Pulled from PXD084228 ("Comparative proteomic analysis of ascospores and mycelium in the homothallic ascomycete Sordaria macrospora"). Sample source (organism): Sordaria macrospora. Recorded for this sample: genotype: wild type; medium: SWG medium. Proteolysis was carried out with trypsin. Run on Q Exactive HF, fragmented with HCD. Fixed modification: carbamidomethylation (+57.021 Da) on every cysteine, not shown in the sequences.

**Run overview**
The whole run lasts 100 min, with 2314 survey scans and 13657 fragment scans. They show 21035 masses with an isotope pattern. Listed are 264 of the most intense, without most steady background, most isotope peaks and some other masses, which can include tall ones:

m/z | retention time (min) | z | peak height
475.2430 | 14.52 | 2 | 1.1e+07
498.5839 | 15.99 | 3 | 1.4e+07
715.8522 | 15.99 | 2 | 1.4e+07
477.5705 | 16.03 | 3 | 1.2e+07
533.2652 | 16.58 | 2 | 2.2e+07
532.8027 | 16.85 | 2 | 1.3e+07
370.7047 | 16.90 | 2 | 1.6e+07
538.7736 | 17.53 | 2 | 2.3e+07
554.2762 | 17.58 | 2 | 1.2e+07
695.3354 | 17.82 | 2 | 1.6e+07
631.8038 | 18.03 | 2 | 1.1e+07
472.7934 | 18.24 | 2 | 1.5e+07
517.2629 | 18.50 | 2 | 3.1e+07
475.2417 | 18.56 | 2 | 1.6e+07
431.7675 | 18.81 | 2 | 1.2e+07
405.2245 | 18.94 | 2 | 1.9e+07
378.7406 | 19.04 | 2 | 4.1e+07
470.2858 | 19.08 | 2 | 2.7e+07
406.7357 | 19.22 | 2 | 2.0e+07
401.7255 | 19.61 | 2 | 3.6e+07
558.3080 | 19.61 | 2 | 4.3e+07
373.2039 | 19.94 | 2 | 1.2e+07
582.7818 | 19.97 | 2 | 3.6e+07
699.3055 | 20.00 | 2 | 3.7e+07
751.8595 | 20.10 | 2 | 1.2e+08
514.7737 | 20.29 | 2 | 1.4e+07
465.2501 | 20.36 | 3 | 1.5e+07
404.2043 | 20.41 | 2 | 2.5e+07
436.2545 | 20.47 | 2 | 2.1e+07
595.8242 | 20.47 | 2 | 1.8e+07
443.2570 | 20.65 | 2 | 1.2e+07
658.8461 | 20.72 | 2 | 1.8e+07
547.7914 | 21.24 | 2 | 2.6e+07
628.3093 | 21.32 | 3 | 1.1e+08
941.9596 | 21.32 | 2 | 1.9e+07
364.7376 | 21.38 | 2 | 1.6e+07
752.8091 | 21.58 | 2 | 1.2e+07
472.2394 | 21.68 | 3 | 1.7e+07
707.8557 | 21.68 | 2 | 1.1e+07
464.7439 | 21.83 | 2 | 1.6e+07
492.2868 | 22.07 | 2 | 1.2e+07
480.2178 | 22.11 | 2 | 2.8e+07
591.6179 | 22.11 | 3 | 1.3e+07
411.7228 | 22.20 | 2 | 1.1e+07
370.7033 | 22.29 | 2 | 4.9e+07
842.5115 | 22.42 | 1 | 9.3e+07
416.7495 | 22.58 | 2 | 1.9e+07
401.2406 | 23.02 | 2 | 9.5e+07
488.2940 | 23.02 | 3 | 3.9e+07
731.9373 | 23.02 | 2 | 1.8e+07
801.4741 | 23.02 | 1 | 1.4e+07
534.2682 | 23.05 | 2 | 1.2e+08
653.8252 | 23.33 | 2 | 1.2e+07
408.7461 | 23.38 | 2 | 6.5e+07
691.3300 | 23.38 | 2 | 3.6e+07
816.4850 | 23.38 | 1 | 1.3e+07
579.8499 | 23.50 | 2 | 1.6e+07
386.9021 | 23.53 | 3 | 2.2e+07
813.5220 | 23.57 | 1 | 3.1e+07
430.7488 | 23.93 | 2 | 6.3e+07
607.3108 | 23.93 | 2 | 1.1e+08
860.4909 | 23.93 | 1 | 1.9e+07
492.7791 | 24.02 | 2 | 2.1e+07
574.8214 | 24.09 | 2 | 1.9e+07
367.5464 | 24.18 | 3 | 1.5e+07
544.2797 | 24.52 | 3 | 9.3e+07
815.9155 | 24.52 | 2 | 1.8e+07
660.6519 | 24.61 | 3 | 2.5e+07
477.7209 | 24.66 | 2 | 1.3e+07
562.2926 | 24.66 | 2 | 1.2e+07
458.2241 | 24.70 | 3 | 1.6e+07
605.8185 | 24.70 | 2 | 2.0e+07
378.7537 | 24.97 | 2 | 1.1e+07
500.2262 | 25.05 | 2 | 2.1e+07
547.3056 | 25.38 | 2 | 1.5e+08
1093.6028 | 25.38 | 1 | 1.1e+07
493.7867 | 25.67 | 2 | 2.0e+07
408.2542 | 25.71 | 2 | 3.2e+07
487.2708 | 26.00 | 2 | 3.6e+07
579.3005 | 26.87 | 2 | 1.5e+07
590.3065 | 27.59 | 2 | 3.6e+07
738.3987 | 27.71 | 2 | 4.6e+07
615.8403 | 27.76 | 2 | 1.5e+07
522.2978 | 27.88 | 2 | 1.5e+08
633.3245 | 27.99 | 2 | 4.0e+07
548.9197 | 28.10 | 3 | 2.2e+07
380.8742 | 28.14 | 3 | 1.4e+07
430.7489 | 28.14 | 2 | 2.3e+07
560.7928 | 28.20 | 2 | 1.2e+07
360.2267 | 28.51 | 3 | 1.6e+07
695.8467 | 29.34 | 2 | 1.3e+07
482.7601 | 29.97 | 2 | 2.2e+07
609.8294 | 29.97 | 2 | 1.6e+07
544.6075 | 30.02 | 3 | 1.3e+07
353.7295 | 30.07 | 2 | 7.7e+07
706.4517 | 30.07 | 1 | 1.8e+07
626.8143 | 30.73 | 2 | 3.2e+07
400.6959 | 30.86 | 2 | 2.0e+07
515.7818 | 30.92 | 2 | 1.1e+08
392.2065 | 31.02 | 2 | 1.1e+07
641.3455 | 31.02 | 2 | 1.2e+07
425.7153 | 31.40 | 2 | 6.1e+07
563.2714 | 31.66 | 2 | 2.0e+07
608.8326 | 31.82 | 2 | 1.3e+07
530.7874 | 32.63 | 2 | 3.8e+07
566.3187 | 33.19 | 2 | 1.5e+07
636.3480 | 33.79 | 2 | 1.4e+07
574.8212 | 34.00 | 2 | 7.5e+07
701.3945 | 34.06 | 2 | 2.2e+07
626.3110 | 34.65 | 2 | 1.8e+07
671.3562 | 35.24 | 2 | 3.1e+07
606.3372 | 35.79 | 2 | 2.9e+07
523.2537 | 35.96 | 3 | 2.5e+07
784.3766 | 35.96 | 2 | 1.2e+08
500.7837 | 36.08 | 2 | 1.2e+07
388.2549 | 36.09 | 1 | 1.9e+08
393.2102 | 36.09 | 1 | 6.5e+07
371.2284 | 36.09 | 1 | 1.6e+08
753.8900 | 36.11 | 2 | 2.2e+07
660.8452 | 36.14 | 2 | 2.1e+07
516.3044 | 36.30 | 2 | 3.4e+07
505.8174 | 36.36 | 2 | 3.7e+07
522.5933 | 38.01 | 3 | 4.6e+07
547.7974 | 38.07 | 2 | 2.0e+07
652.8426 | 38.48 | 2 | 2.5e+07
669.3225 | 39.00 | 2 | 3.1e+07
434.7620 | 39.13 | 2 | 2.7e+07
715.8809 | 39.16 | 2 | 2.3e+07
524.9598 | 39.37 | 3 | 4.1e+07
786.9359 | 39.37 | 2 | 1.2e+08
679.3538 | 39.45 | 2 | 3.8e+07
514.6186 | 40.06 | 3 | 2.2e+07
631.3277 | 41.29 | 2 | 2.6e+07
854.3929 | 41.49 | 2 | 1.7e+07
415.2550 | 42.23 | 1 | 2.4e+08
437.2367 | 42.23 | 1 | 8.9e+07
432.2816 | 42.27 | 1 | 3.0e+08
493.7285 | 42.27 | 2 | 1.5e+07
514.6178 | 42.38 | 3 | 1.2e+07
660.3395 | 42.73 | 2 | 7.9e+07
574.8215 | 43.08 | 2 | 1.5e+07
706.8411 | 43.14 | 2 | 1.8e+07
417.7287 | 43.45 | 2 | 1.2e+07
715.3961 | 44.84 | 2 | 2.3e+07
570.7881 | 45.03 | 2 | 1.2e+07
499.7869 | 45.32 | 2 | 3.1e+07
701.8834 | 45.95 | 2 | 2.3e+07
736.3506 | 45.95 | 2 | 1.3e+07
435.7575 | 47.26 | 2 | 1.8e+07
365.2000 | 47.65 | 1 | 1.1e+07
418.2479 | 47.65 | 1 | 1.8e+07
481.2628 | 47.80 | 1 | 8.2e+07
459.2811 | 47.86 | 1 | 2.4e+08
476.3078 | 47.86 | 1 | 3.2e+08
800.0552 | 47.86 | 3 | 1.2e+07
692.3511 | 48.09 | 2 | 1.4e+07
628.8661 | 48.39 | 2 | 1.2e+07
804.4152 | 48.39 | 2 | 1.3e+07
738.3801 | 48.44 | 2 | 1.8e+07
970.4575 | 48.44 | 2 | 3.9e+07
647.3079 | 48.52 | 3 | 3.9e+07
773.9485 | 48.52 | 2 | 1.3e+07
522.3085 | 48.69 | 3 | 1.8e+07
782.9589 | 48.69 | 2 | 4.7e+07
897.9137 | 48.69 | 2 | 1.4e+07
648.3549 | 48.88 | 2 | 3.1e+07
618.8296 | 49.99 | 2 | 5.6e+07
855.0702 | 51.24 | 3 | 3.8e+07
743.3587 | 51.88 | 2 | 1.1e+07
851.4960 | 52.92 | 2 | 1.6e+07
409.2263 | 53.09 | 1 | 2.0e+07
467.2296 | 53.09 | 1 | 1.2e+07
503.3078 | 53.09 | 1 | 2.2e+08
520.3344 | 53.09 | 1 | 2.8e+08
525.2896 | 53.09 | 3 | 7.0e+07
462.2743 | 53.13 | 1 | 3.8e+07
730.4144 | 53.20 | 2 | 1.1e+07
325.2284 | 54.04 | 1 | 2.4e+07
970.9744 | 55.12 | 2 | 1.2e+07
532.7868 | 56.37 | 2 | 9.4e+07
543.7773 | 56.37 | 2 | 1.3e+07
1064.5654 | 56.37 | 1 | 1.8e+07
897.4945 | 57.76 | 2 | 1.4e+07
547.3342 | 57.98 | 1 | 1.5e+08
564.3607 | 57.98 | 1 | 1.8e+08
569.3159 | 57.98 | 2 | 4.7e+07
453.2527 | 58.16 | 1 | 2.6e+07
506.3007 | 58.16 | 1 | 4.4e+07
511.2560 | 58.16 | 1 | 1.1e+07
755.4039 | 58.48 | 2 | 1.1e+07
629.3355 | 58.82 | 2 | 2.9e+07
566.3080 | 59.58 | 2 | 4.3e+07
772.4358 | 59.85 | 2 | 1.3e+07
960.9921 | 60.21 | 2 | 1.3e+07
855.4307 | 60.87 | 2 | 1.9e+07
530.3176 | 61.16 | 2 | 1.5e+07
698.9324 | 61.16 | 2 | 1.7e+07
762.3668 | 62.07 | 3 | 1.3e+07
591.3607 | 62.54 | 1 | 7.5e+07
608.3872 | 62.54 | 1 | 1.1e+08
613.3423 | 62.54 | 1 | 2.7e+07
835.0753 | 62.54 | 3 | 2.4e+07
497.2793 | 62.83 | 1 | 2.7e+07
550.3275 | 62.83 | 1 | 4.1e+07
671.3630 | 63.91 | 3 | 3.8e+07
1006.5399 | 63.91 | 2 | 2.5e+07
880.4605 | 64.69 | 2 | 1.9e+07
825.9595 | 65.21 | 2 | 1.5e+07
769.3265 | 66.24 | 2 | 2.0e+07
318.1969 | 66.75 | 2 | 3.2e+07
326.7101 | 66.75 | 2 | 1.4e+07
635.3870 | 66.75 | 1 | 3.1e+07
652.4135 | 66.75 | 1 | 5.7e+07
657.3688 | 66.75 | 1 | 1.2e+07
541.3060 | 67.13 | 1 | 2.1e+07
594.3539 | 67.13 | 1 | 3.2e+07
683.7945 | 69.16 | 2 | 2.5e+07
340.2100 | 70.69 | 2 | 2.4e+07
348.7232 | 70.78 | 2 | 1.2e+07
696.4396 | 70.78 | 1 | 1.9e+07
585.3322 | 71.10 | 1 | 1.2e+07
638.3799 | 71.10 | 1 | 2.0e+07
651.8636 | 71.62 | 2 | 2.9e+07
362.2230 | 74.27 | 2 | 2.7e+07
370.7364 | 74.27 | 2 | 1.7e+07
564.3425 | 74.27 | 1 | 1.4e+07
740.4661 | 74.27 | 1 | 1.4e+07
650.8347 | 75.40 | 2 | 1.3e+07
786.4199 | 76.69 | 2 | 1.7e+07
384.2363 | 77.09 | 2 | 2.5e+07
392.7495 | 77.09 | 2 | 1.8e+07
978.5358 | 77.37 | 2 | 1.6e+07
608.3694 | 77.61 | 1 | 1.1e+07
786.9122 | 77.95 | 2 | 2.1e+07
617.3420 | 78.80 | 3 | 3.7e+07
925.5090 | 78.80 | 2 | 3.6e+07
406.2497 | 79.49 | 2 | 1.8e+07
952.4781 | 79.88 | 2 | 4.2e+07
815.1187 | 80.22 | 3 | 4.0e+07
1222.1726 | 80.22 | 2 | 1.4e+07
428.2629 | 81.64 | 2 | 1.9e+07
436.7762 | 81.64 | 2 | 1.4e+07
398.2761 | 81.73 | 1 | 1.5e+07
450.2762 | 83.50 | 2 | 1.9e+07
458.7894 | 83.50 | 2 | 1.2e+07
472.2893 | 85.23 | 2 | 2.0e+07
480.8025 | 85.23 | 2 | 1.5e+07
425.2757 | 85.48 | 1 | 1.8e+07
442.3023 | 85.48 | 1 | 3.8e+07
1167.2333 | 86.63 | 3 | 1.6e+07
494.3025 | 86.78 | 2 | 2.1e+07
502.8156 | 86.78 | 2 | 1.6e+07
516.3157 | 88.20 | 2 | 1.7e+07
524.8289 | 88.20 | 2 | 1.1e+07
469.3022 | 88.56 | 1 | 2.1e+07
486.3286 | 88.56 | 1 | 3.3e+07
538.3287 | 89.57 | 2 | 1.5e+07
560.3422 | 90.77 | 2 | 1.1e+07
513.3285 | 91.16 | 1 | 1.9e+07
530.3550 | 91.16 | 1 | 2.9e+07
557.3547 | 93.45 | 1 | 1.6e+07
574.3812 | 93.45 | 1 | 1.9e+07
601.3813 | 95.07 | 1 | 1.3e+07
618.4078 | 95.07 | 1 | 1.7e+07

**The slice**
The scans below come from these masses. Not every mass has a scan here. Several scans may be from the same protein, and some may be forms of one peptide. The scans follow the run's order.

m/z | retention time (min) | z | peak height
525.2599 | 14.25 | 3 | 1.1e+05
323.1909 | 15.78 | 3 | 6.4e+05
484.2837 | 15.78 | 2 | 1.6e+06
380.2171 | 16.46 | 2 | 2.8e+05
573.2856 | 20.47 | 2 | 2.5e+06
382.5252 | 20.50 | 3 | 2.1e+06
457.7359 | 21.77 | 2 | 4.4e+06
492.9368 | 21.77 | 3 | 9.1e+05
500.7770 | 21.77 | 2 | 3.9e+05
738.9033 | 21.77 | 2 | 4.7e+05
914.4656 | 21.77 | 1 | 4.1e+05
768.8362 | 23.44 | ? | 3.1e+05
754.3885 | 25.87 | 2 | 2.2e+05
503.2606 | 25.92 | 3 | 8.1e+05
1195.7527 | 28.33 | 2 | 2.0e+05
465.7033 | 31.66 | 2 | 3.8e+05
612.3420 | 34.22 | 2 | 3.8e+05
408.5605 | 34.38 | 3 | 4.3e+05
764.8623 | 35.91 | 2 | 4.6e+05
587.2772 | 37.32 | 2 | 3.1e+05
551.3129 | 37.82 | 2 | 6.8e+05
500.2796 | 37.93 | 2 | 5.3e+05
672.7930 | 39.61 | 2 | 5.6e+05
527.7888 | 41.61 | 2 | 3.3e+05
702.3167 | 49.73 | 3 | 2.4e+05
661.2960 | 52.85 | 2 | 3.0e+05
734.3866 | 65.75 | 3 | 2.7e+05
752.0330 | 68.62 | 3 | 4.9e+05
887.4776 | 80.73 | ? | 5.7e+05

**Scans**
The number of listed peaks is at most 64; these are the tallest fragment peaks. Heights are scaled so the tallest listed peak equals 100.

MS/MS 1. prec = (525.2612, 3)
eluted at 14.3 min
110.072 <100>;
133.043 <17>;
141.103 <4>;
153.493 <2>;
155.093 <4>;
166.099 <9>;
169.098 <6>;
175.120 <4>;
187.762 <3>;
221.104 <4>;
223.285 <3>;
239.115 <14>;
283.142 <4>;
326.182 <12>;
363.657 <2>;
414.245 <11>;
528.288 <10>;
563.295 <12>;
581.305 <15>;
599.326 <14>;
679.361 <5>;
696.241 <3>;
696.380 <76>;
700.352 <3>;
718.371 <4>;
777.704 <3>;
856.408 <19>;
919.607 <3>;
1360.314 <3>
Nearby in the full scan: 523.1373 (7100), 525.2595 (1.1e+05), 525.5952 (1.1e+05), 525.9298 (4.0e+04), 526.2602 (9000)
Fragment annotation: 175.12 (y1), 414.25 (y4), 528.29 (y5), 599.33 (y6), 696.38 (y7), 856.41 (y8), 239.12 (b2), 581.31 (b5), 718.37 (b6), 326.18 (y3-17), 679.36 (y7-17), 221.10 (b2-18), 563.30 (b5-18), 700.35 (b6-18), 141.10 (int(PA-28)), 169.10 (int(PA)), 283.14 (int(PAN)), 110.07 (Imm-H), 133.04 (Imm-C(cam))
Leading candidate: HTTIQHCPANAPAR
Confidence: very strong
Could also be: none close

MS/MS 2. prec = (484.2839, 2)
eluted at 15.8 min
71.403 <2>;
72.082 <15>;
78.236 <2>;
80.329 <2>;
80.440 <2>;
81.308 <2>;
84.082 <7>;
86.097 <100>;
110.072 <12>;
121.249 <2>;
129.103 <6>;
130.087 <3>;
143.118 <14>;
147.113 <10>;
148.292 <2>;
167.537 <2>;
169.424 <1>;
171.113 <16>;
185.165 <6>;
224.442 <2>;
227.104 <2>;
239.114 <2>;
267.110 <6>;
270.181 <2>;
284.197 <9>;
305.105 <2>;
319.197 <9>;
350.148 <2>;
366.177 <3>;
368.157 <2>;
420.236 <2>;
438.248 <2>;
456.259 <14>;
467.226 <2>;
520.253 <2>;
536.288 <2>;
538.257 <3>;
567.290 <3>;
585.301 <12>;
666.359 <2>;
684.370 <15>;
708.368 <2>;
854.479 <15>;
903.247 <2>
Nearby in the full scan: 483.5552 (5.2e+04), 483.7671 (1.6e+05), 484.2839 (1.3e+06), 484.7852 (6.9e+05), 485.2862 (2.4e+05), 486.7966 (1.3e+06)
Fragment annotation: 147.11 (y1), 319.20 (y3), 456.26 (y4), 585.30 (y5), 684.37 (y6), 854.48 (y8), 171.11 (b2), 284.20 (b3), 129.10 (y1-18), 130.09 (y1-17), 438.25 (y4-18), 567.29 (y5-18), 666.36 (y6-18), 143.12 (a2), 239.11 (int(HT)), 267.11 (int(EH)), 270.18 (int(GLV)), 350.15 (int(EHT-18)), 366.18 (int(VEH)), 368.16 (int(EHT)), 467.23 (int(VEHT)), 72.08 (Imm-V), 84.08 (Imm-K-17), 86.10 (Imm-L/I), 110.07 (Imm-H)
Leading candidate: LGLVEHTAK
Confidence: very strong
Could also be: none close

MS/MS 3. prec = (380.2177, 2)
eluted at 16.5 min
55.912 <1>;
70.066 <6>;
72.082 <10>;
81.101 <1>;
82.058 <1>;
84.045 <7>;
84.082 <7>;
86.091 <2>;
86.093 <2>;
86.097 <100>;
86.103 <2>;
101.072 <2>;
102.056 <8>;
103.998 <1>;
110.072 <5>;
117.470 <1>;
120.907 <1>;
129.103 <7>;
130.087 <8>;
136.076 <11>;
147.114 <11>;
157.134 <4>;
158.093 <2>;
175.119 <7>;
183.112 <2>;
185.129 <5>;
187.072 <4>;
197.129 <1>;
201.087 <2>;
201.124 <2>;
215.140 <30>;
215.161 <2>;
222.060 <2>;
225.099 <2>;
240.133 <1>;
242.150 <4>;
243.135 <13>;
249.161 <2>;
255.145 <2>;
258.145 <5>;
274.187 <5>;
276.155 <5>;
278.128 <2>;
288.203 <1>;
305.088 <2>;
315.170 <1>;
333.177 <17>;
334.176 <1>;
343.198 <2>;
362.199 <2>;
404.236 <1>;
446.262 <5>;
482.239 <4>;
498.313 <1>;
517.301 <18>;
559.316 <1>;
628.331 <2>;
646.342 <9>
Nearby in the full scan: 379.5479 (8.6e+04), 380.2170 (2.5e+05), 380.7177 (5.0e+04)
Fragment annotation: 147.11 (y1), 276.16 (y2), 333.18 (y3), 446.26 (y4), 517.30 (y5), 646.34 (y6), 243.14 (b2), 129.10 (y1-18), 130.09 (y1-17), 258.15 (y2-18), 315.17 (y3-18), 628.33 (y6-18), 215.14 (a2), 157.13 (int(AL-28)), 185.13 (int(AL)), 187.07 (int(GE)), 201.09 (int(EA)), 242.15 (int(ALG)), 84.05 (Imm-E-18), 84.08 (Imm-K-17), 86.10 (Imm-L/I), 102.06 (Imm-E)
Leading candidate: LEALGEK
Confidence: very strong
Could also be: none close

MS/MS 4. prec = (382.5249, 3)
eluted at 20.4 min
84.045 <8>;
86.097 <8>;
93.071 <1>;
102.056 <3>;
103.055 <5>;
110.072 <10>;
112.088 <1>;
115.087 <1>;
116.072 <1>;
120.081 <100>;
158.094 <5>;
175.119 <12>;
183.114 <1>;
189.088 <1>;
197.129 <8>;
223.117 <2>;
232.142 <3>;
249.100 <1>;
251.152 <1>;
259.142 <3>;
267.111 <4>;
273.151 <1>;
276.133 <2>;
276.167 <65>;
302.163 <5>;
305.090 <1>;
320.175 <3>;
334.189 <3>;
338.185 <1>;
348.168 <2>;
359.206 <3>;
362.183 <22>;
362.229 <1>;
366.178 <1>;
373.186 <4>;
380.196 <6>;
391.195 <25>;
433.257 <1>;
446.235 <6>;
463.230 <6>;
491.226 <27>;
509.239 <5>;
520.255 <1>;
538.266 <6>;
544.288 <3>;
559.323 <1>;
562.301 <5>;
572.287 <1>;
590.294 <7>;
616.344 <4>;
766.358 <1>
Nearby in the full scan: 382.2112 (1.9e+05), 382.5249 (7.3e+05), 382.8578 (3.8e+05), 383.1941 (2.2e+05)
Fragment annotation: 175.12 (y1), 276.17 (y2), 391.20 (y3), 538.27 (y4), 766.36 (y6), 380.20 (b3), 509.24 (b4), 158.09 (y1-17), 259.14 (y2-17), 373.19 (y3-18), 520.26 (y4-18), 362.18 (b3-18), 491.23 (b4-18), 590.29 (b5-18), 102.06 (a1), 249.10 (int(HE-18)), 251.15 (int(LH)), 267.11 (int(HE)), 348.17 (int(HEV-18)), 366.18 (int(HEV)), 84.05 (Imm-E-18), 86.10 (Imm-L/I), 110.07 (Imm-H), 112.09 (Imm-R-17), 120.08 (Imm-F)
Leading candidate: ELHEVFDTR
Confidence: very strong
Could also be: none close

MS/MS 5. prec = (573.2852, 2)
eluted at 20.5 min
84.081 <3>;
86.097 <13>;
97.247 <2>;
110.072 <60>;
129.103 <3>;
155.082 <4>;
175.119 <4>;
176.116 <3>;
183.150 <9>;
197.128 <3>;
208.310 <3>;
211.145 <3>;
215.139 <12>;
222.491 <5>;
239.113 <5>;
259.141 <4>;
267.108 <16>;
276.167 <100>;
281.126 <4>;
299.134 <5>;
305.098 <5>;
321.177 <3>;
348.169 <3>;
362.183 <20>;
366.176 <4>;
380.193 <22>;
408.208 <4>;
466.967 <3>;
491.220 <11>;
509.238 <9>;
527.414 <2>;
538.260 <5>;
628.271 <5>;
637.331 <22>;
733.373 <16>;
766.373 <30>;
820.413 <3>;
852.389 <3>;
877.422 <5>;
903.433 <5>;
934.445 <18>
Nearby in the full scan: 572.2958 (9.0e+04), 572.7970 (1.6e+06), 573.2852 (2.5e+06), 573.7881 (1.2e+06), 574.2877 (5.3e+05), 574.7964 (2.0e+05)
The same neutral mass as scan 4, in a different charge state and at about the same time. Shared peaks include that scan's b3, b4, y1, y2, y4 and y6.
Fragment annotation: 175.12 (y1), 276.17 (y2), 538.26 (y4), 637.33 (y5), 766.37 (y6), 903.43 (y7), 380.19 (b3), 509.24 (b4), 259.14 (y2-17), 362.18 (b3-18), 491.22 (b4-18), 852.39 (b7-18), 215.14 (a2), 239.11 (int(HE-28)), 267.11 (int(HE)), 348.17 (int(HEV-18)), 366.18 (int(HEV)), 86.10 (Imm-L/I), 110.07 (Imm-H)
Leading candidate: ELHEVFDTR
Confidence: very strong
Could also be: none close

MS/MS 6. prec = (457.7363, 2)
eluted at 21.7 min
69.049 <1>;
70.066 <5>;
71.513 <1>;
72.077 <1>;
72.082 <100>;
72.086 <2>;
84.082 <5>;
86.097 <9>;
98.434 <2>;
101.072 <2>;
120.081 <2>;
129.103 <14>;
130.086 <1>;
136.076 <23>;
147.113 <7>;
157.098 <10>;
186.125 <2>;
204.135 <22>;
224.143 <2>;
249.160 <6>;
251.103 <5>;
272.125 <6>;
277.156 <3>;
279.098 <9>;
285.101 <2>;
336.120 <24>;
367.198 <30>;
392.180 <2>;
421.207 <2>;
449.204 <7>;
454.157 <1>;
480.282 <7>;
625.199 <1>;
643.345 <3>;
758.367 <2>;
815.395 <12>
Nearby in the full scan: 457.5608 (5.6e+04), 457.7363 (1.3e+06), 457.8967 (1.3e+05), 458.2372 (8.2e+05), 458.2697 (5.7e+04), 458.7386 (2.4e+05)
Fragment annotation: 147.11 (y1), 204.14 (y2), 367.20 (y3), 480.28 (y4), 643.35 (y5), 758.37 (y6), 815.40 (y7), 157.10 (b2), 272.13 (b3), 130.09 (y1-17), 186.13 (y2-18), 129.10 (a2), 249.16 (int(YL-28)), 251.10 (int(DY-28)), 277.16 (int(YL)), 279.10 (int(DY)), 336.12 (int(GDY)), 392.18 (int(DYL)), 449.20 (int(GDYL)), 72.08 (Imm-V), 84.08 (Imm-K-17), 86.10 (Imm-L/I), 136.08 (Imm-Y)
Leading candidate: VGDYLYGK
Confidence: very strong
Could also be: none close

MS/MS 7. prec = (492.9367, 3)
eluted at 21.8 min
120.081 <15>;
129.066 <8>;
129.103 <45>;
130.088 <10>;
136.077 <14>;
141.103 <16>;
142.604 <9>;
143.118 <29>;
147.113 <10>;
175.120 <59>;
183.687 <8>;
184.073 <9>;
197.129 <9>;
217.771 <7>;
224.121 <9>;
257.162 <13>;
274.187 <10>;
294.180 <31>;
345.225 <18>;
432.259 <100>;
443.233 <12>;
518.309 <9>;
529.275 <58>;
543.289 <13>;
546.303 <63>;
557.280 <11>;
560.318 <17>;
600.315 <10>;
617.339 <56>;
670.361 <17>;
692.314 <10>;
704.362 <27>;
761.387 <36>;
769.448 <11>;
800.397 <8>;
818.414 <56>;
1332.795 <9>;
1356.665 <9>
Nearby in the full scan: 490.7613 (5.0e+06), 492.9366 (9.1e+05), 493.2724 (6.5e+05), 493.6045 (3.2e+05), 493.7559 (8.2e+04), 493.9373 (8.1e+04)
Fragment annotation: 175.12 (y1), 274.19 (y2), 345.23 (y3), 560.32 (y5), 617.34 (y6), 704.36 (y7), 761.39 (y8), 818.41 (y9), 432.26 (b4), 546.30 (b5), 257.16 (y2-17), 543.29 (y5-17), 600.32 (y6-17), 800.40 (y9-18), 529.28 (b5-17), 518.31 (a5), 120.08 (Imm-F)
Leading candidate: KFGVNIGGSGQSAVR
Confidence: very strong
Could also be: none close

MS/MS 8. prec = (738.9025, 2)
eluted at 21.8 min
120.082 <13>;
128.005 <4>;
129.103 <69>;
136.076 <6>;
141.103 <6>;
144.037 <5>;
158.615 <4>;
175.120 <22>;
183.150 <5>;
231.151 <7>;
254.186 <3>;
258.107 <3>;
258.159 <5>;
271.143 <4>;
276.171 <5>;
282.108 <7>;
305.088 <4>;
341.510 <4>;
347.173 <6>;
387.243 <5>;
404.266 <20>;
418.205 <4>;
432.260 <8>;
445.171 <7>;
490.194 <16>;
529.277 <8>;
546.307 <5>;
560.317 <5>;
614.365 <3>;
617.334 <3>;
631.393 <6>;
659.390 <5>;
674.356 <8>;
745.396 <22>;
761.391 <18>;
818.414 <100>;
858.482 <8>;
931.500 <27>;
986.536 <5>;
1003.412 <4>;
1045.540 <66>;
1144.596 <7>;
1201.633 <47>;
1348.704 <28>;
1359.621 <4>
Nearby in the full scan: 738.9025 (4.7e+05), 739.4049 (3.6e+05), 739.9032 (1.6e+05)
Same neutral mass as scan 7, in a different charge state and at about the same time. Shared peaks include scan 7's b4, b5, y1, y5, y6, y8 and y9.
Fragment annotation: 175.12 (y1), 560.32 (y5), 617.33 (y6), 761.39 (y8), 818.41 (y9), 931.50 (y10), 1144.60 (y12), 1201.63 (y13), 1348.70 (y14), 276.17 (b2), 432.26 (b4), 546.31 (b5), 659.39 (b6), 1045.54 (b11), 258.16 (b2-18), 529.28 (b5-17), 404.27 (a4), 631.39 (a6), 271.14 (int(GVN)), 120.08 (Imm-F)
Leading candidate: KFGVNIGGSGQSAVR
Confidence: very strong
Could also be: none close

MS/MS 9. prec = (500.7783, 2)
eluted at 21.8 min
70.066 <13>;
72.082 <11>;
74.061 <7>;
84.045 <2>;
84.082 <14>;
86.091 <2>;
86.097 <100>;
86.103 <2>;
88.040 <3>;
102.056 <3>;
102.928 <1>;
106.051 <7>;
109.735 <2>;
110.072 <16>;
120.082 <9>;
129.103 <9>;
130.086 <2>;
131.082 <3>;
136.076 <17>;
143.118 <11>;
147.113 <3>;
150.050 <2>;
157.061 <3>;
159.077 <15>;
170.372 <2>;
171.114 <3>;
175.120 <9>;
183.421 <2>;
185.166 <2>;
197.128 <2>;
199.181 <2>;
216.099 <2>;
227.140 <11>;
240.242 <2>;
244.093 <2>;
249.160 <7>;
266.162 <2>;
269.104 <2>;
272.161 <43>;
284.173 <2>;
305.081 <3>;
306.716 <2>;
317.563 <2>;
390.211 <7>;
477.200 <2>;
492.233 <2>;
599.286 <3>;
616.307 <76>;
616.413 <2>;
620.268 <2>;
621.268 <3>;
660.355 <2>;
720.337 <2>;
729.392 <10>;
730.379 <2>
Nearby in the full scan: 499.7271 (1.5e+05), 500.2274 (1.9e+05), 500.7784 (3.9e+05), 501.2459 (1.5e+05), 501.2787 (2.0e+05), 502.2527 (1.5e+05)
Fragment annotation: 175.12 (y1), 390.21 (y3), 616.31 (y5), 729.39 (y6), 159.08 (b2), 272.16 (b3), 599.29 (y5-17), 74.06 (a1), 131.08 (a2), 143.12 (int(GL-28)), 171.11 (int(GL)), 216.10 (int(NT)), 244.09 (int(EN)), 70.07 (Imm-P), 84.05 (Imm-E-18), 86.10 (Imm-L/I), 102.06 (Imm-E)
Leading candidate: TGLLPENTR
Confidence: very strong
Could also be: none close

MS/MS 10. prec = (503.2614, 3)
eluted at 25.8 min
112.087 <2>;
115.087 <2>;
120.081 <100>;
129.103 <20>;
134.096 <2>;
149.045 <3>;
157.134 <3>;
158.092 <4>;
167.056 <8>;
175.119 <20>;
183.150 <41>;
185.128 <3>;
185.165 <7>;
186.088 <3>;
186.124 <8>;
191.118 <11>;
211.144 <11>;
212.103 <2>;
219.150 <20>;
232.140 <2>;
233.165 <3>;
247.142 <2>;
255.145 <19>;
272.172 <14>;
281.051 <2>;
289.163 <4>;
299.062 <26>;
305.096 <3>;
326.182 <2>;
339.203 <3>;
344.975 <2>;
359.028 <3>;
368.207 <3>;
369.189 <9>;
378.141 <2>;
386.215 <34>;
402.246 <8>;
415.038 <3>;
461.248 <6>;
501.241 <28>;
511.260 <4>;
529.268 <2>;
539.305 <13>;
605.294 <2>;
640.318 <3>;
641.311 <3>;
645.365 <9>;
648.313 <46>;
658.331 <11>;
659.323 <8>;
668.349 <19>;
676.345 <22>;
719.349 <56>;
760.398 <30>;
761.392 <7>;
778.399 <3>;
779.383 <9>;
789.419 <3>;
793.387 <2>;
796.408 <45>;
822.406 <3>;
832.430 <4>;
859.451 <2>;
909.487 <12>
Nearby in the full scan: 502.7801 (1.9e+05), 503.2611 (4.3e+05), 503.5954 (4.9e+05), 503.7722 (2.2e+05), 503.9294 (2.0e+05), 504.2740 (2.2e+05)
Fragment annotation: 175.12 (y1), 272.17 (y2), 386.22 (y3), 501.24 (y4), 648.31 (y5), 719.35 (y6), 832.43 (y7), 186.12 (b2), 529.27 (b6), 676.35 (b7), 789.42 (b8), 158.09 (y1-17), 255.15 (y2-17), 368.21 (y3-18), 369.19 (y3-17), 511.26 (b6-18), 658.33 (b7-18), 659.32 (b7-17), 157.13 (int(IA-28)), 185.13 (int(IA)), 186.09 (int(GQ)), 212.10 (int(NP)), 112.09 (Imm-R-17), 120.08 (Imm-F)
Leading candidate: GKGQGTFIAFDNPR
Confidence: very strong
Could also be: none close

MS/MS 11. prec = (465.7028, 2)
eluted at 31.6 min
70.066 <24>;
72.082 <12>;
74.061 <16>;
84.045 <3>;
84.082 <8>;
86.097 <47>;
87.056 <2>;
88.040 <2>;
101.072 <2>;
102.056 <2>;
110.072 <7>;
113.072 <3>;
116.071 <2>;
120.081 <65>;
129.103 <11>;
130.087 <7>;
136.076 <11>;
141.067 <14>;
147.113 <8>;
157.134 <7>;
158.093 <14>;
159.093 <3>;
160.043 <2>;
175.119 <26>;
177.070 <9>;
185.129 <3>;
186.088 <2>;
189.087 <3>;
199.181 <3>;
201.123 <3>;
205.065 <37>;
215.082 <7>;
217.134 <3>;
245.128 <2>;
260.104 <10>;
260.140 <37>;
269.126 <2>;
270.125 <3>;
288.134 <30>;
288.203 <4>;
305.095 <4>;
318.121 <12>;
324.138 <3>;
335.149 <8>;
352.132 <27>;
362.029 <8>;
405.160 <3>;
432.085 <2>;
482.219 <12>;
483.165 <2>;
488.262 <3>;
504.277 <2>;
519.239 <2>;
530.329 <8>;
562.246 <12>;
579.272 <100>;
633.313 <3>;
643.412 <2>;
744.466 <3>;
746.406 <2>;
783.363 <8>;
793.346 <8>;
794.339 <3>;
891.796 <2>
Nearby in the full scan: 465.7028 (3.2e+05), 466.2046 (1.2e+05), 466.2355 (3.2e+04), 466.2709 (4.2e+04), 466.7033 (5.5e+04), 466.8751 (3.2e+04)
Fragment annotation: 175.12 (y1), 335.15 (y2), 482.22 (y3), 579.27 (y4), 783.36 (y6), 205.07 (b2), 352.13 (b3), 158.09 (y1-17), 318.12 (y2-17), 562.25 (y4-17), 141.07 (b2-64), 288.13 (b3-64), 177.07 (a2), 324.14 (a3), 217.13 (int(FP-28)), 245.13 (int(FP)), 405.16 (int(PFC)), 70.07 (Imm-P), 120.08 (Imm-F)
Leading candidate: M[+15.9949]GFPFCR
Confidence: very strong
Could also be: none close

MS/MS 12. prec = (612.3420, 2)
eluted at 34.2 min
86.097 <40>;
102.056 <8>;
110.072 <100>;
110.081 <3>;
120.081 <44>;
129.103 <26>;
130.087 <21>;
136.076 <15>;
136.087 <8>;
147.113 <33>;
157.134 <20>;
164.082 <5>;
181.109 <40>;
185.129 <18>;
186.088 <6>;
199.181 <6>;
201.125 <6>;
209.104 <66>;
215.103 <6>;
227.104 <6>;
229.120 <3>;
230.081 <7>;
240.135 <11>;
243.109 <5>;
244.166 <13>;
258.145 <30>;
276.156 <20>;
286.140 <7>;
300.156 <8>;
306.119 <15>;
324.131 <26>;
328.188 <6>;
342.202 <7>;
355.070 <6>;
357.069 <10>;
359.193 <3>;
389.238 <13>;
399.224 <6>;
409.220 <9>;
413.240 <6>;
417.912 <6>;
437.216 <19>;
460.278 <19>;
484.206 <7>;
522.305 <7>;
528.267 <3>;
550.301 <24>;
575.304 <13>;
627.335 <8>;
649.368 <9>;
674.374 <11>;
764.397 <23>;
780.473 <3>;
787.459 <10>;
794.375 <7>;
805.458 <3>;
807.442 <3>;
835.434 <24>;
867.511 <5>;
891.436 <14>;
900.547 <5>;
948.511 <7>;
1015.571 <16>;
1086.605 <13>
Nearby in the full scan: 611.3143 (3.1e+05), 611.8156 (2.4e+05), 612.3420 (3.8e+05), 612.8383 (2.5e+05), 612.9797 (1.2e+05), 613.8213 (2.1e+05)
Fragment annotation: 147.11 (y1), 276.16 (y2), 389.24 (y3), 460.28 (y4), 575.30 (y5), 674.37 (y6), 787.46 (y7), 900.55 (y8), 1015.57 (y9), 1086.61 (y10), 209.10 (b2), 324.13 (b3), 437.22 (b4), 550.30 (b5), 649.37 (b6), 764.40 (b7), 835.43 (b8), 948.51 (b9), 129.10 (y1-18), 130.09 (y1-17), 258.15 (y2-18), 306.12 (b3-18), 181.11 (a2), 409.22 (a4), 522.31 (a5), 807.44 (a8), 157.13 (int(AL-28)), 185.13 (int(AL)), 201.13 (int(DI-28)), 215.10 (int(VD)), 229.12 (int(DI)), 286.14 (int(VDA)), 300.16 (int(ADI)), 328.19 (int(LVD)), 342.20 (int(DIL)), 399.22 (int(LVDA)), 413.24 (int(ADIL)), 86.10 (Imm-L/I), 102.06 (Imm-E), 110.07 (Imm-H)
Leading candidate: HADILVDALEK
Confidence: strong
Could also be: none close

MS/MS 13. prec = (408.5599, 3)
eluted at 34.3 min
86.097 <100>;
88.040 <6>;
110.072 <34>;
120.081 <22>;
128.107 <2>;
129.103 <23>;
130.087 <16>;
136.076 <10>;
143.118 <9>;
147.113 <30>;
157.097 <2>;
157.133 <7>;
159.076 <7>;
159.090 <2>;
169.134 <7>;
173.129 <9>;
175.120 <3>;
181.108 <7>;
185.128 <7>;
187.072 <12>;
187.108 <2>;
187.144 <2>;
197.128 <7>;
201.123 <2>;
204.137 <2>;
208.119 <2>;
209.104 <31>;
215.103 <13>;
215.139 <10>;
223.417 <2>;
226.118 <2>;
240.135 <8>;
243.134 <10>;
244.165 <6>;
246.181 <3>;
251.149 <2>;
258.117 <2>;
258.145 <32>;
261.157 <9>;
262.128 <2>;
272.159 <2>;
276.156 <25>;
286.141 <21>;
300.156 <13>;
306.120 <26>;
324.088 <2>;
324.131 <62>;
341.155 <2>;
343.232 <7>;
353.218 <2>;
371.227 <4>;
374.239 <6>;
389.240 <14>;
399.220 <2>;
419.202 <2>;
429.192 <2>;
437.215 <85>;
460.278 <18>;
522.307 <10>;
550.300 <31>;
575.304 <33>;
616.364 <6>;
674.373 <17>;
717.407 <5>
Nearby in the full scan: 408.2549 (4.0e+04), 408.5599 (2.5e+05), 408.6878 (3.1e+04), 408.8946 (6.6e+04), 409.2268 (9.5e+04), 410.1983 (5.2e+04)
The same neutral mass as scan 12, in a different charge state and at about the same time. The peaks in common include that scan's b4, b5, y1, y2, y3, y4, y5 and y6.
Fragment annotation: 147.11 (y1), 276.16 (y2), 389.24 (y3), 460.28 (y4), 575.30 (y5), 674.37 (y6), 209.10 (b2), 324.13 (b3), 437.22 (b4), 550.30 (b5), 129.10 (y1-18), 130.09 (y1-17), 258.15 (y2-18), 371.23 (y3-18), 306.12 (b3-18), 419.20 (b4-18), 181.11 (a2), 522.31 (a5), 157.13 (int(AL-28)), 159.08 (int(AD-28)), 185.13 (int(AL)), 187.07 (int(AD)), 187.11 (int(VD-28)), 215.10 (int(VD)), 215.14 (int(LE-28)), 243.13 (int(LE)), 286.14 (int(VDA)), 300.16 (int(ADI)), 86.10 (Imm-L/I), 88.04 (Imm-D), 110.07 (Imm-H)
Leading candidate: HADILVDALEK
Confidence: very strong
Could also be: none close

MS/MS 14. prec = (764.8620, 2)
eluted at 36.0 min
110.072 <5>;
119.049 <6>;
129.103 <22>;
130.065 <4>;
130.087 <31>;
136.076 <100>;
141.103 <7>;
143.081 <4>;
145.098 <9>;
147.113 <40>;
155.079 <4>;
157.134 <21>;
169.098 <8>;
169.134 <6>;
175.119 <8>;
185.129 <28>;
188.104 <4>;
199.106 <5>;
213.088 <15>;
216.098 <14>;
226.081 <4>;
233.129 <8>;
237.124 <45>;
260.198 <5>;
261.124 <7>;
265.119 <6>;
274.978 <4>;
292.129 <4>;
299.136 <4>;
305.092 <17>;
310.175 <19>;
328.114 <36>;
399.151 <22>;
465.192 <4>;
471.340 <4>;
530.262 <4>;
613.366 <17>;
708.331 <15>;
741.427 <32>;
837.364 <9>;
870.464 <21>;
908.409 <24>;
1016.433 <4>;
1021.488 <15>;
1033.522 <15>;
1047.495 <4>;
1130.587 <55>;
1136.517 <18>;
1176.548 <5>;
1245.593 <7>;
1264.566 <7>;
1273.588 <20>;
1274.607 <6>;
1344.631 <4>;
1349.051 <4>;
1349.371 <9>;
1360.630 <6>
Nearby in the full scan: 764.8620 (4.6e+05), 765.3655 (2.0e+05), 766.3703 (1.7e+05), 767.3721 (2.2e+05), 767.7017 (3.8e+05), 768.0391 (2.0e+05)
Fragment annotation: 175.12 (y1), 613.37 (y5), 741.43 (y7), 870.46 (y8), 1033.52 (y9), 1130.59 (y10), 1245.59 (y11), 1360.63 (y12), 169.10 (b2), 399.15 (b4), 141.10 (a2), 328.11 (int(PDD)), 136.08 (Imm-Y)
Leading candidate: APDDPYEGAPVLER
Confidence: strong
Could also be: none close

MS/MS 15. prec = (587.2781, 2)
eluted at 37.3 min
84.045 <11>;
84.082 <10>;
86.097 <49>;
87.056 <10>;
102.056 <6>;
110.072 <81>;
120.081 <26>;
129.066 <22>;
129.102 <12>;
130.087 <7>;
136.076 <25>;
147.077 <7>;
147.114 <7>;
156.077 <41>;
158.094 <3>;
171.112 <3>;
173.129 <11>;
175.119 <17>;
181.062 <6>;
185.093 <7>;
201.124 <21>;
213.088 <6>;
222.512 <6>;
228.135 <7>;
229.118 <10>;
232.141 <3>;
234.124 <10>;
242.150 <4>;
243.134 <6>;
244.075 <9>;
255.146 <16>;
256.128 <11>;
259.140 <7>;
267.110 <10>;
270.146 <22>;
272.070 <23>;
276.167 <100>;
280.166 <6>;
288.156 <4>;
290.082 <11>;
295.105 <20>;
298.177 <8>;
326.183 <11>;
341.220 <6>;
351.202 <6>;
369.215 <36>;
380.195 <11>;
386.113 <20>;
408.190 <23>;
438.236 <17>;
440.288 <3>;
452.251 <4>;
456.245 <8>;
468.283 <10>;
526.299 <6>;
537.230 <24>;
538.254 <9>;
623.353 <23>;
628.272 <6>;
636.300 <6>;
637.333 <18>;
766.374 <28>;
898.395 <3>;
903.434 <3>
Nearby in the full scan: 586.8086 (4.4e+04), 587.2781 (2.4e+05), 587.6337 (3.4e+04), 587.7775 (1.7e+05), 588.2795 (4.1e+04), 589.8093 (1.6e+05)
Compared with scan 5, this peptide measures about 27.99 Da heavier. The peaks in common include scan 5's y1, y2, y5, y6 and y7. Moved by the same mass: scan 5's b4 to 537.23.
Fragment annotation: 175.12 (y1), 276.17 (y2), 637.33 (y5), 766.37 (y6), 903.43 (y7), 408.19 (b3), 537.23 (b4), 636.30 (b5), 898.40 (b7), 158.09 (y1-17), 259.14 (y2-17), 243.13 (a2), 380.20 (a3), 201.12 (int(EV-28)), 229.12 (int(EV)), 267.11 (int(HE)), 84.05 (Imm-E-18), 86.10 (Imm-L/I), 102.06 (Imm-E), 110.07 (Imm-H), 120.08 (Imm-F)
Leading candidate: [+27.9949]-ELHEVFDTR
Confidence: moderate
Could also be: none close

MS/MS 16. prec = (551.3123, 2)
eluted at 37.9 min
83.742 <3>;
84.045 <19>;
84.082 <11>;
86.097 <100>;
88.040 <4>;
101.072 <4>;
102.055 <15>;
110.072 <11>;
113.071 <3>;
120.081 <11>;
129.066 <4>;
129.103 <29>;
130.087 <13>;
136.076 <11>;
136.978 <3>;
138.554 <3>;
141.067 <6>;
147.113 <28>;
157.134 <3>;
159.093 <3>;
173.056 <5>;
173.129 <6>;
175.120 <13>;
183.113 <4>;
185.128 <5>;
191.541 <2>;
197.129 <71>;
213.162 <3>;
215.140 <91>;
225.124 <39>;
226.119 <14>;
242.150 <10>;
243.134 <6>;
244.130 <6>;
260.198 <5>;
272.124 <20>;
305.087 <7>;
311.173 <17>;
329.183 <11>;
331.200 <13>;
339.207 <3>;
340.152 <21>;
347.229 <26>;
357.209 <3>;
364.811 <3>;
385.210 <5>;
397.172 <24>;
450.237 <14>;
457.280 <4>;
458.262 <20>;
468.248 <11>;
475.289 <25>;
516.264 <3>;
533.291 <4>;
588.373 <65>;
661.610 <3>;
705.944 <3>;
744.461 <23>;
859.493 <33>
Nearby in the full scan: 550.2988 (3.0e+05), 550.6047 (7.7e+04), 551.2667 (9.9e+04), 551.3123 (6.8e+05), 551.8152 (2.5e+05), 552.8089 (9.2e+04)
Fragment annotation: 147.11 (y1), 260.20 (y2), 347.23 (y3), 475.29 (y4), 588.37 (y5), 744.46 (y7), 859.49 (y8), 243.13 (b2), 129.10 (y1-18), 130.09 (y1-17), 457.28 (y4-18), 458.26 (y4-17), 225.12 (b2-18), 340.15 (b3-18), 397.17 (b4-18), 102.06 (a1), 215.14 (a2), 173.06 (int(DG)), 213.16 (int(VI)), 242.15 (int(IQ)), 272.12 (int(DGV)), 311.17 (int(IQS-18)), 329.18 (int(IQS)), 385.21 (int(LDGV)), 84.05 (Imm-E-18), 84.08 (Imm-K-17), 86.10 (Imm-L/I), 88.04 (Imm-D), 101.07 (Imm-Q)
Leading candidate: ELDGVIQSIK
Confidence: very strong
Could also be: none close

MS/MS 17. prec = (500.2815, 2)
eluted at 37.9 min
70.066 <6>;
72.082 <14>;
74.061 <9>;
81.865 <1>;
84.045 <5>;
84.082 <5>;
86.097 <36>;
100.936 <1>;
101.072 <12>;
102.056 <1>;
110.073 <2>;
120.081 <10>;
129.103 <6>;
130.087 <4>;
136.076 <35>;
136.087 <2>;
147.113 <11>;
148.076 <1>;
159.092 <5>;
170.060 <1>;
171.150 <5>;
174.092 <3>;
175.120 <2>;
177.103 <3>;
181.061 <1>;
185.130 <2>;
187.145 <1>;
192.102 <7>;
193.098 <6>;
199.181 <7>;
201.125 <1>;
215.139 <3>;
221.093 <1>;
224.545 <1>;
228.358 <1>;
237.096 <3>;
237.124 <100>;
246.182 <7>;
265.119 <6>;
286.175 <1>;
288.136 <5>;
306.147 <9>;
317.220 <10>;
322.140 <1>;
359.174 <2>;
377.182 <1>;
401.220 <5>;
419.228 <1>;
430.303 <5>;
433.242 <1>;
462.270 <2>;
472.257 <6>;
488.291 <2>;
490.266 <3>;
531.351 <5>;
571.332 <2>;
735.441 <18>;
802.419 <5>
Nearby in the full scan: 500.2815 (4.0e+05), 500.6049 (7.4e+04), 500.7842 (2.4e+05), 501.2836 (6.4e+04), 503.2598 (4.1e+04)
Fragment annotation: 147.11 (y1), 246.18 (y2), 317.22 (y3), 430.30 (y4), 531.35 (y5), 735.44 (y7), 265.12 (b2), 322.14 (b3), 129.10 (y1-18), 130.09 (y1-17), 74.06 (a1), 237.12 (a2), 185.13 (int(IA)), 187.15 (int(TI-28)), 193.10 (int(YG-28)), 215.14 (int(TI)), 221.09 (int(YG)), 286.18 (int(TIA)), 288.14 (int(GFT-18)), 306.15 (int(GFT)), 419.23 (int(GFTI)), 72.08 (Imm-V), 84.08 (Imm-K-17), 86.10 (Imm-L/I), 120.08 (Imm-F), 136.08 (Imm-Y)
Leading candidate: TYGFTIAVK
Confidence: very strong
Could also be: none close

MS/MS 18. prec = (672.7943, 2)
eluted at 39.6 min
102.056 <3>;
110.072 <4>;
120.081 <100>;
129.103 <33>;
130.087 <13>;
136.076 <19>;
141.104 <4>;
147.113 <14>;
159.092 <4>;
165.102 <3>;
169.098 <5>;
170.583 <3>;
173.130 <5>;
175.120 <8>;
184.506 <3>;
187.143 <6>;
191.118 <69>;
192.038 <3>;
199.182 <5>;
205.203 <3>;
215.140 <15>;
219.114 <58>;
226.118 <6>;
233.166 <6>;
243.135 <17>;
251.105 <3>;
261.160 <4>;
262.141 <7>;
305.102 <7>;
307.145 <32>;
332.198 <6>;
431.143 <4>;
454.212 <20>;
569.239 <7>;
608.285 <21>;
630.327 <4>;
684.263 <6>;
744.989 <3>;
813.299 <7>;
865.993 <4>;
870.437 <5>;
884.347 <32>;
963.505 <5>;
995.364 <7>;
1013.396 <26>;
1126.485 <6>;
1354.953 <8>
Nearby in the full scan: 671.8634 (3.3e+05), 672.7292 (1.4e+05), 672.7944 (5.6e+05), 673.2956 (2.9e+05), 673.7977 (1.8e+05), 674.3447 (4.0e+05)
Fragment annotation: 147.11 (y1), 307.15 (y2), 454.21 (y3), 569.24 (y4), 684.26 (y5), 813.30 (y6), 884.35 (y7), 1013.40 (y8), 1126.49 (y9), 219.11 (b2), 332.20 (b3), 129.10 (y1-18), 130.09 (y1-17), 995.36 (y8-18), 191.12 (a2), 215.14 (int(LE-28)), 233.17 (int(FL-28)), 243.14 (int(LE)), 261.16 (int(FL)), 431.14 (int(AEDD)), 102.06 (Imm-E), 120.08 (Imm-F)
Leading candidate: AFLEAEDDFCK
Confidence: very strong
Could also be: none close

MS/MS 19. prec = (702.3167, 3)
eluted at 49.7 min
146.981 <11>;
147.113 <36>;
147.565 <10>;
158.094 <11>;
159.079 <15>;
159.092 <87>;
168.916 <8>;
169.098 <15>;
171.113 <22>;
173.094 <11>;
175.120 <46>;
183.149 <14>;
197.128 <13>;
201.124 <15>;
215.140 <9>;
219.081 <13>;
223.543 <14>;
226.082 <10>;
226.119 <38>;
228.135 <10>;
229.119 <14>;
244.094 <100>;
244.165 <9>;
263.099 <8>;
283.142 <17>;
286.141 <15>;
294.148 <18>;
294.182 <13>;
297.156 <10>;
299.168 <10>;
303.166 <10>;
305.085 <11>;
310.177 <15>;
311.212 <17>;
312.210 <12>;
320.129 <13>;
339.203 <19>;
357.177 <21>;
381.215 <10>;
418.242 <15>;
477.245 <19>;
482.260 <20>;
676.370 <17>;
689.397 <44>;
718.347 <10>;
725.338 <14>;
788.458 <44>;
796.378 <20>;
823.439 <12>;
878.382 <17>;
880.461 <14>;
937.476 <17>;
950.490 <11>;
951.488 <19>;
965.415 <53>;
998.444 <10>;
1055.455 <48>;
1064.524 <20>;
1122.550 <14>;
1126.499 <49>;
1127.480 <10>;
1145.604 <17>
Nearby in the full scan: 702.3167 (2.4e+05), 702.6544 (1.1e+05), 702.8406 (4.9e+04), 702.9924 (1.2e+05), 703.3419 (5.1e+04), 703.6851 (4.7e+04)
Fragment annotation: 147.11 (y1), 310.18 (y2), 381.22 (y3), 482.26 (y4), 725.34 (y6), 796.38 (y7), 998.44 (y9), 1055.46 (y10), 1126.50 (y11), 171.11 (b2), 286.14 (b3), 320.13 (int(TAM[+15.9949])), 357.18 (int(LDQ))
Leading candidate: GLDQVFTAM[+15.9949]AGSDANETAYK
Confidence: strong
Could also be: none close

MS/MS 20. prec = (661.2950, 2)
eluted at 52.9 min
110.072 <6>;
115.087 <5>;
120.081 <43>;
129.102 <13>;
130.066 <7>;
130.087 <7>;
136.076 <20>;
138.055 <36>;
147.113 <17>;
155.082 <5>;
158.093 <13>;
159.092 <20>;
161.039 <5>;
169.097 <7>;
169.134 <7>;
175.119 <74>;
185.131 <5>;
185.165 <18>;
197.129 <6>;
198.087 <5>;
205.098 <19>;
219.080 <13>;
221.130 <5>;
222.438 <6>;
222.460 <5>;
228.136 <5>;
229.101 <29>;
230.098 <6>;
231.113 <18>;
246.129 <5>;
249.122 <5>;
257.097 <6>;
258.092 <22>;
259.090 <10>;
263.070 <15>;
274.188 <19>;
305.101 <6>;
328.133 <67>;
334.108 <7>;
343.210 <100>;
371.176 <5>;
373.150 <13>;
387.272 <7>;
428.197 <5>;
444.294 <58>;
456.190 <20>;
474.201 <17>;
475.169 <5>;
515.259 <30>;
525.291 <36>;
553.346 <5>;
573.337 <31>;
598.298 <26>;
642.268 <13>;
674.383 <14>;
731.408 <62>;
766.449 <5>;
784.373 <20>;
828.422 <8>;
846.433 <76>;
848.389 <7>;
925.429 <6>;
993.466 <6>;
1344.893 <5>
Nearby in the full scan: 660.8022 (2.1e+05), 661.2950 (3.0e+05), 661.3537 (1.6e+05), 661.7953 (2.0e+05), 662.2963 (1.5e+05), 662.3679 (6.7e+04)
Fragment annotation: 175.12 (y1), 343.21 (y3), 515.26 (y5), 373.15 (b3), 474.20 (b4), 158.09 (y1-17), 598.30 (y6-64), 784.37 (y7-64), 456.19 (b4-18), 642.27 (b5-18), 231.11 (a2), 120.08 (Imm-F), 159.09 (Imm-W)
Leading candidate: [-17.0265]-QFNTWM[+15.9949]GDPAR
Confidence: strong
Could also be: none close

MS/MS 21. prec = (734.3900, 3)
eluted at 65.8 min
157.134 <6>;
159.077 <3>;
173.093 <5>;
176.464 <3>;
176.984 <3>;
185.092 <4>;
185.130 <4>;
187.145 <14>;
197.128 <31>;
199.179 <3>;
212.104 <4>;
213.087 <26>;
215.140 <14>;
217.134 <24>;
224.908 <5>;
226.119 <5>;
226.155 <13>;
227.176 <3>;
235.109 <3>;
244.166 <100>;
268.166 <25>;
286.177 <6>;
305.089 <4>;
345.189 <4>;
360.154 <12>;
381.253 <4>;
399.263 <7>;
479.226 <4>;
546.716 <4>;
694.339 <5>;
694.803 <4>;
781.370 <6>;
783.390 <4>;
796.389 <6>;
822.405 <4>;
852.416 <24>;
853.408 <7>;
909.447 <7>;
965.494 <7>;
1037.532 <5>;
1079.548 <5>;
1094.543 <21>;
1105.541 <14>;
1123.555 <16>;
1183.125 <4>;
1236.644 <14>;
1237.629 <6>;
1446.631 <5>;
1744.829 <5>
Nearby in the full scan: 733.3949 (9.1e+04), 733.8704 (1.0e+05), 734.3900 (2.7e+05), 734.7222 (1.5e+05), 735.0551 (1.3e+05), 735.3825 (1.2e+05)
Fragment annotation: -
Leading candidate: no reliable match

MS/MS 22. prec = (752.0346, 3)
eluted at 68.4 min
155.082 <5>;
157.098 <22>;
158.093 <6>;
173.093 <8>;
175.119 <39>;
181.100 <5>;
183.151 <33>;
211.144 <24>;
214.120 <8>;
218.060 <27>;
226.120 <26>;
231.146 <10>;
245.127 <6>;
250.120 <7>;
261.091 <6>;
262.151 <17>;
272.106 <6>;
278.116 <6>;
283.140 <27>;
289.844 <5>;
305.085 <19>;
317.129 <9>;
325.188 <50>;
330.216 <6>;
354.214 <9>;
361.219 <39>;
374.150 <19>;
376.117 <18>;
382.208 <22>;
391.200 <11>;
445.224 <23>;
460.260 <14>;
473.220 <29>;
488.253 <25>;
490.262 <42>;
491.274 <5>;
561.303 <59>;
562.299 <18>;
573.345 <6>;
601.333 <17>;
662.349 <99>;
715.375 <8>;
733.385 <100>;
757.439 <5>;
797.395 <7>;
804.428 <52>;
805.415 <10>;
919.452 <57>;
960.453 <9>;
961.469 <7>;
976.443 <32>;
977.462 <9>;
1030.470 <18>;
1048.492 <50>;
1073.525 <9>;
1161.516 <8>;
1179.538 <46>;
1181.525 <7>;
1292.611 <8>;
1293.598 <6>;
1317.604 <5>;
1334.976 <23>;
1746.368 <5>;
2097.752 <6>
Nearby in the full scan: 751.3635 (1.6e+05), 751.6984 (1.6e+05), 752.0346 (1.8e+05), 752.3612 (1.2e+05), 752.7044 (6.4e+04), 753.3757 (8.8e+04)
Fragment annotation: -
Leading candidate: unknown

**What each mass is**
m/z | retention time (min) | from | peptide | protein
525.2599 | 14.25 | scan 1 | HTTIQHCPANAPAR | Uncharacterized protein (A0A8S8ZXK6)
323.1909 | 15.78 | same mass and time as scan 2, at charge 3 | LGLVEHTAK | 4-aminobutyrate aminotransferase (A0A8S8ZN27)
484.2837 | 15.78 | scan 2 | LGLVEHTAK | 4-aminobutyrate aminotransferase (A0A8S8ZN27)
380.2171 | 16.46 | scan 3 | LEALGEK | 4-aminobutyrate aminotransferase (A0A8S8ZN27)
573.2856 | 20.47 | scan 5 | ELHEVFDTR | 4-aminobutyrate aminotransferase (A0A8S8ZN27)
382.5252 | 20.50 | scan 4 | ELHEVFDTR | 4-aminobutyrate aminotransferase (A0A8S8ZN27)
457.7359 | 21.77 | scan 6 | VGDYLYGK | 4-aminobutyrate aminotransferase (A0A8S8ZN27)
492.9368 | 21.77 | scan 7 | KFGVNIGGSGQSAVR | 4-aminobutyrate aminotransferase (A0A8S8ZN27)
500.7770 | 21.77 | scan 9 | TGLLPENTR | Dipeptidyl peptidase 3 (A0A8S9A2N1)
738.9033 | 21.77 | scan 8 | KFGVNIGGSGQSAVR | 4-aminobutyrate aminotransferase (A0A8S8ZN27)
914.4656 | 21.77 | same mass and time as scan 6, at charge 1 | VGDYLYGK | 4-aminobutyrate aminotransferase (A0A8S8ZN27)
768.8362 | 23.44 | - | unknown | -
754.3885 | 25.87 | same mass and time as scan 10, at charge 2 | GKGQGTFIAFDNPR | 4-aminobutyrate aminotransferase (A0A8S8ZN27)
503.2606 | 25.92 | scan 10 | GKGQGTFIAFDNPR | 4-aminobutyrate aminotransferase (A0A8S8ZN27)
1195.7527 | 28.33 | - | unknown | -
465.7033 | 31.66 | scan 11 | M[+15.9949]GFPFCR | 4-aminobutyrate aminotransferase (A0A8S8ZN27)
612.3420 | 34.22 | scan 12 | HADILVDALEK | 4-aminobutyrate aminotransferase (A0A8S8ZN27)
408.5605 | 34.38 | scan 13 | HADILVDALEK | 4-aminobutyrate aminotransferase (A0A8S8ZN27)
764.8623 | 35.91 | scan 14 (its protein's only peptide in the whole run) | APDDPYEGAPVLER | CLP1 (rests on one peptide)
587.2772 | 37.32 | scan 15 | [+27.9949]-ELHEVFDTR (uncertain) | 4-aminobutyrate aminotransferase (A0A8S8ZN27), if the peptide is right
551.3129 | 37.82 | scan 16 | ELDGVIQSIK | Uncharacterized protein (A0A8S8ZXK6)
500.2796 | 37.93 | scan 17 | TYGFTIAVK | Uncharacterized protein (A0A8S8ZXK6)
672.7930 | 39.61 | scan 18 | AFLEAEDDFCK | Dipeptidyl peptidase 3 (A0A8S9A2N1)
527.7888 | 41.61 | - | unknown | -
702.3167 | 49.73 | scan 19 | GLDQVFTAM[+15.9949]AGSDANETAYK | 4-aminobutyrate aminotransferase (A0A8S8ZN27)
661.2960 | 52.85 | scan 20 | [-17.0265]-QFNTWM[+15.9949]GDPAR | 4-aminobutyrate aminotransferase (A0A8S8ZN27)
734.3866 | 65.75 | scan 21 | unknown | -
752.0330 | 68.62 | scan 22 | unknown | -
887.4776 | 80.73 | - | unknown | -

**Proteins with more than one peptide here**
- Scans 1, 16 and 17: 3 peptides of Uncharacterized protein (SMACR_02037, A0A8S8ZXK6). These scans cover residues 131-140, 269-277 and 420-433 of its 503 residues.
- Scans 2, 3, 4, 5, 6, 7, 8, 10, 11, 12, 13, 19 and 20: 10 peptides of 4-aminobutyrate aminotransferase (SMACR_01953, A0A8S8ZN27). These scans cover residues 49-55, 77-85, 170-189, 395-405, 419-442, 452-465, 475-489 and 500-510 of its 516 residues. Scan 15 may belong here too.
- Scans 9 and 18: 2 peptides of Dipeptidyl peptidase 3 (SMACR_04358, A0A8S9A2N1). These scans cover residues 254-262 and 646-656 of its 770 residues.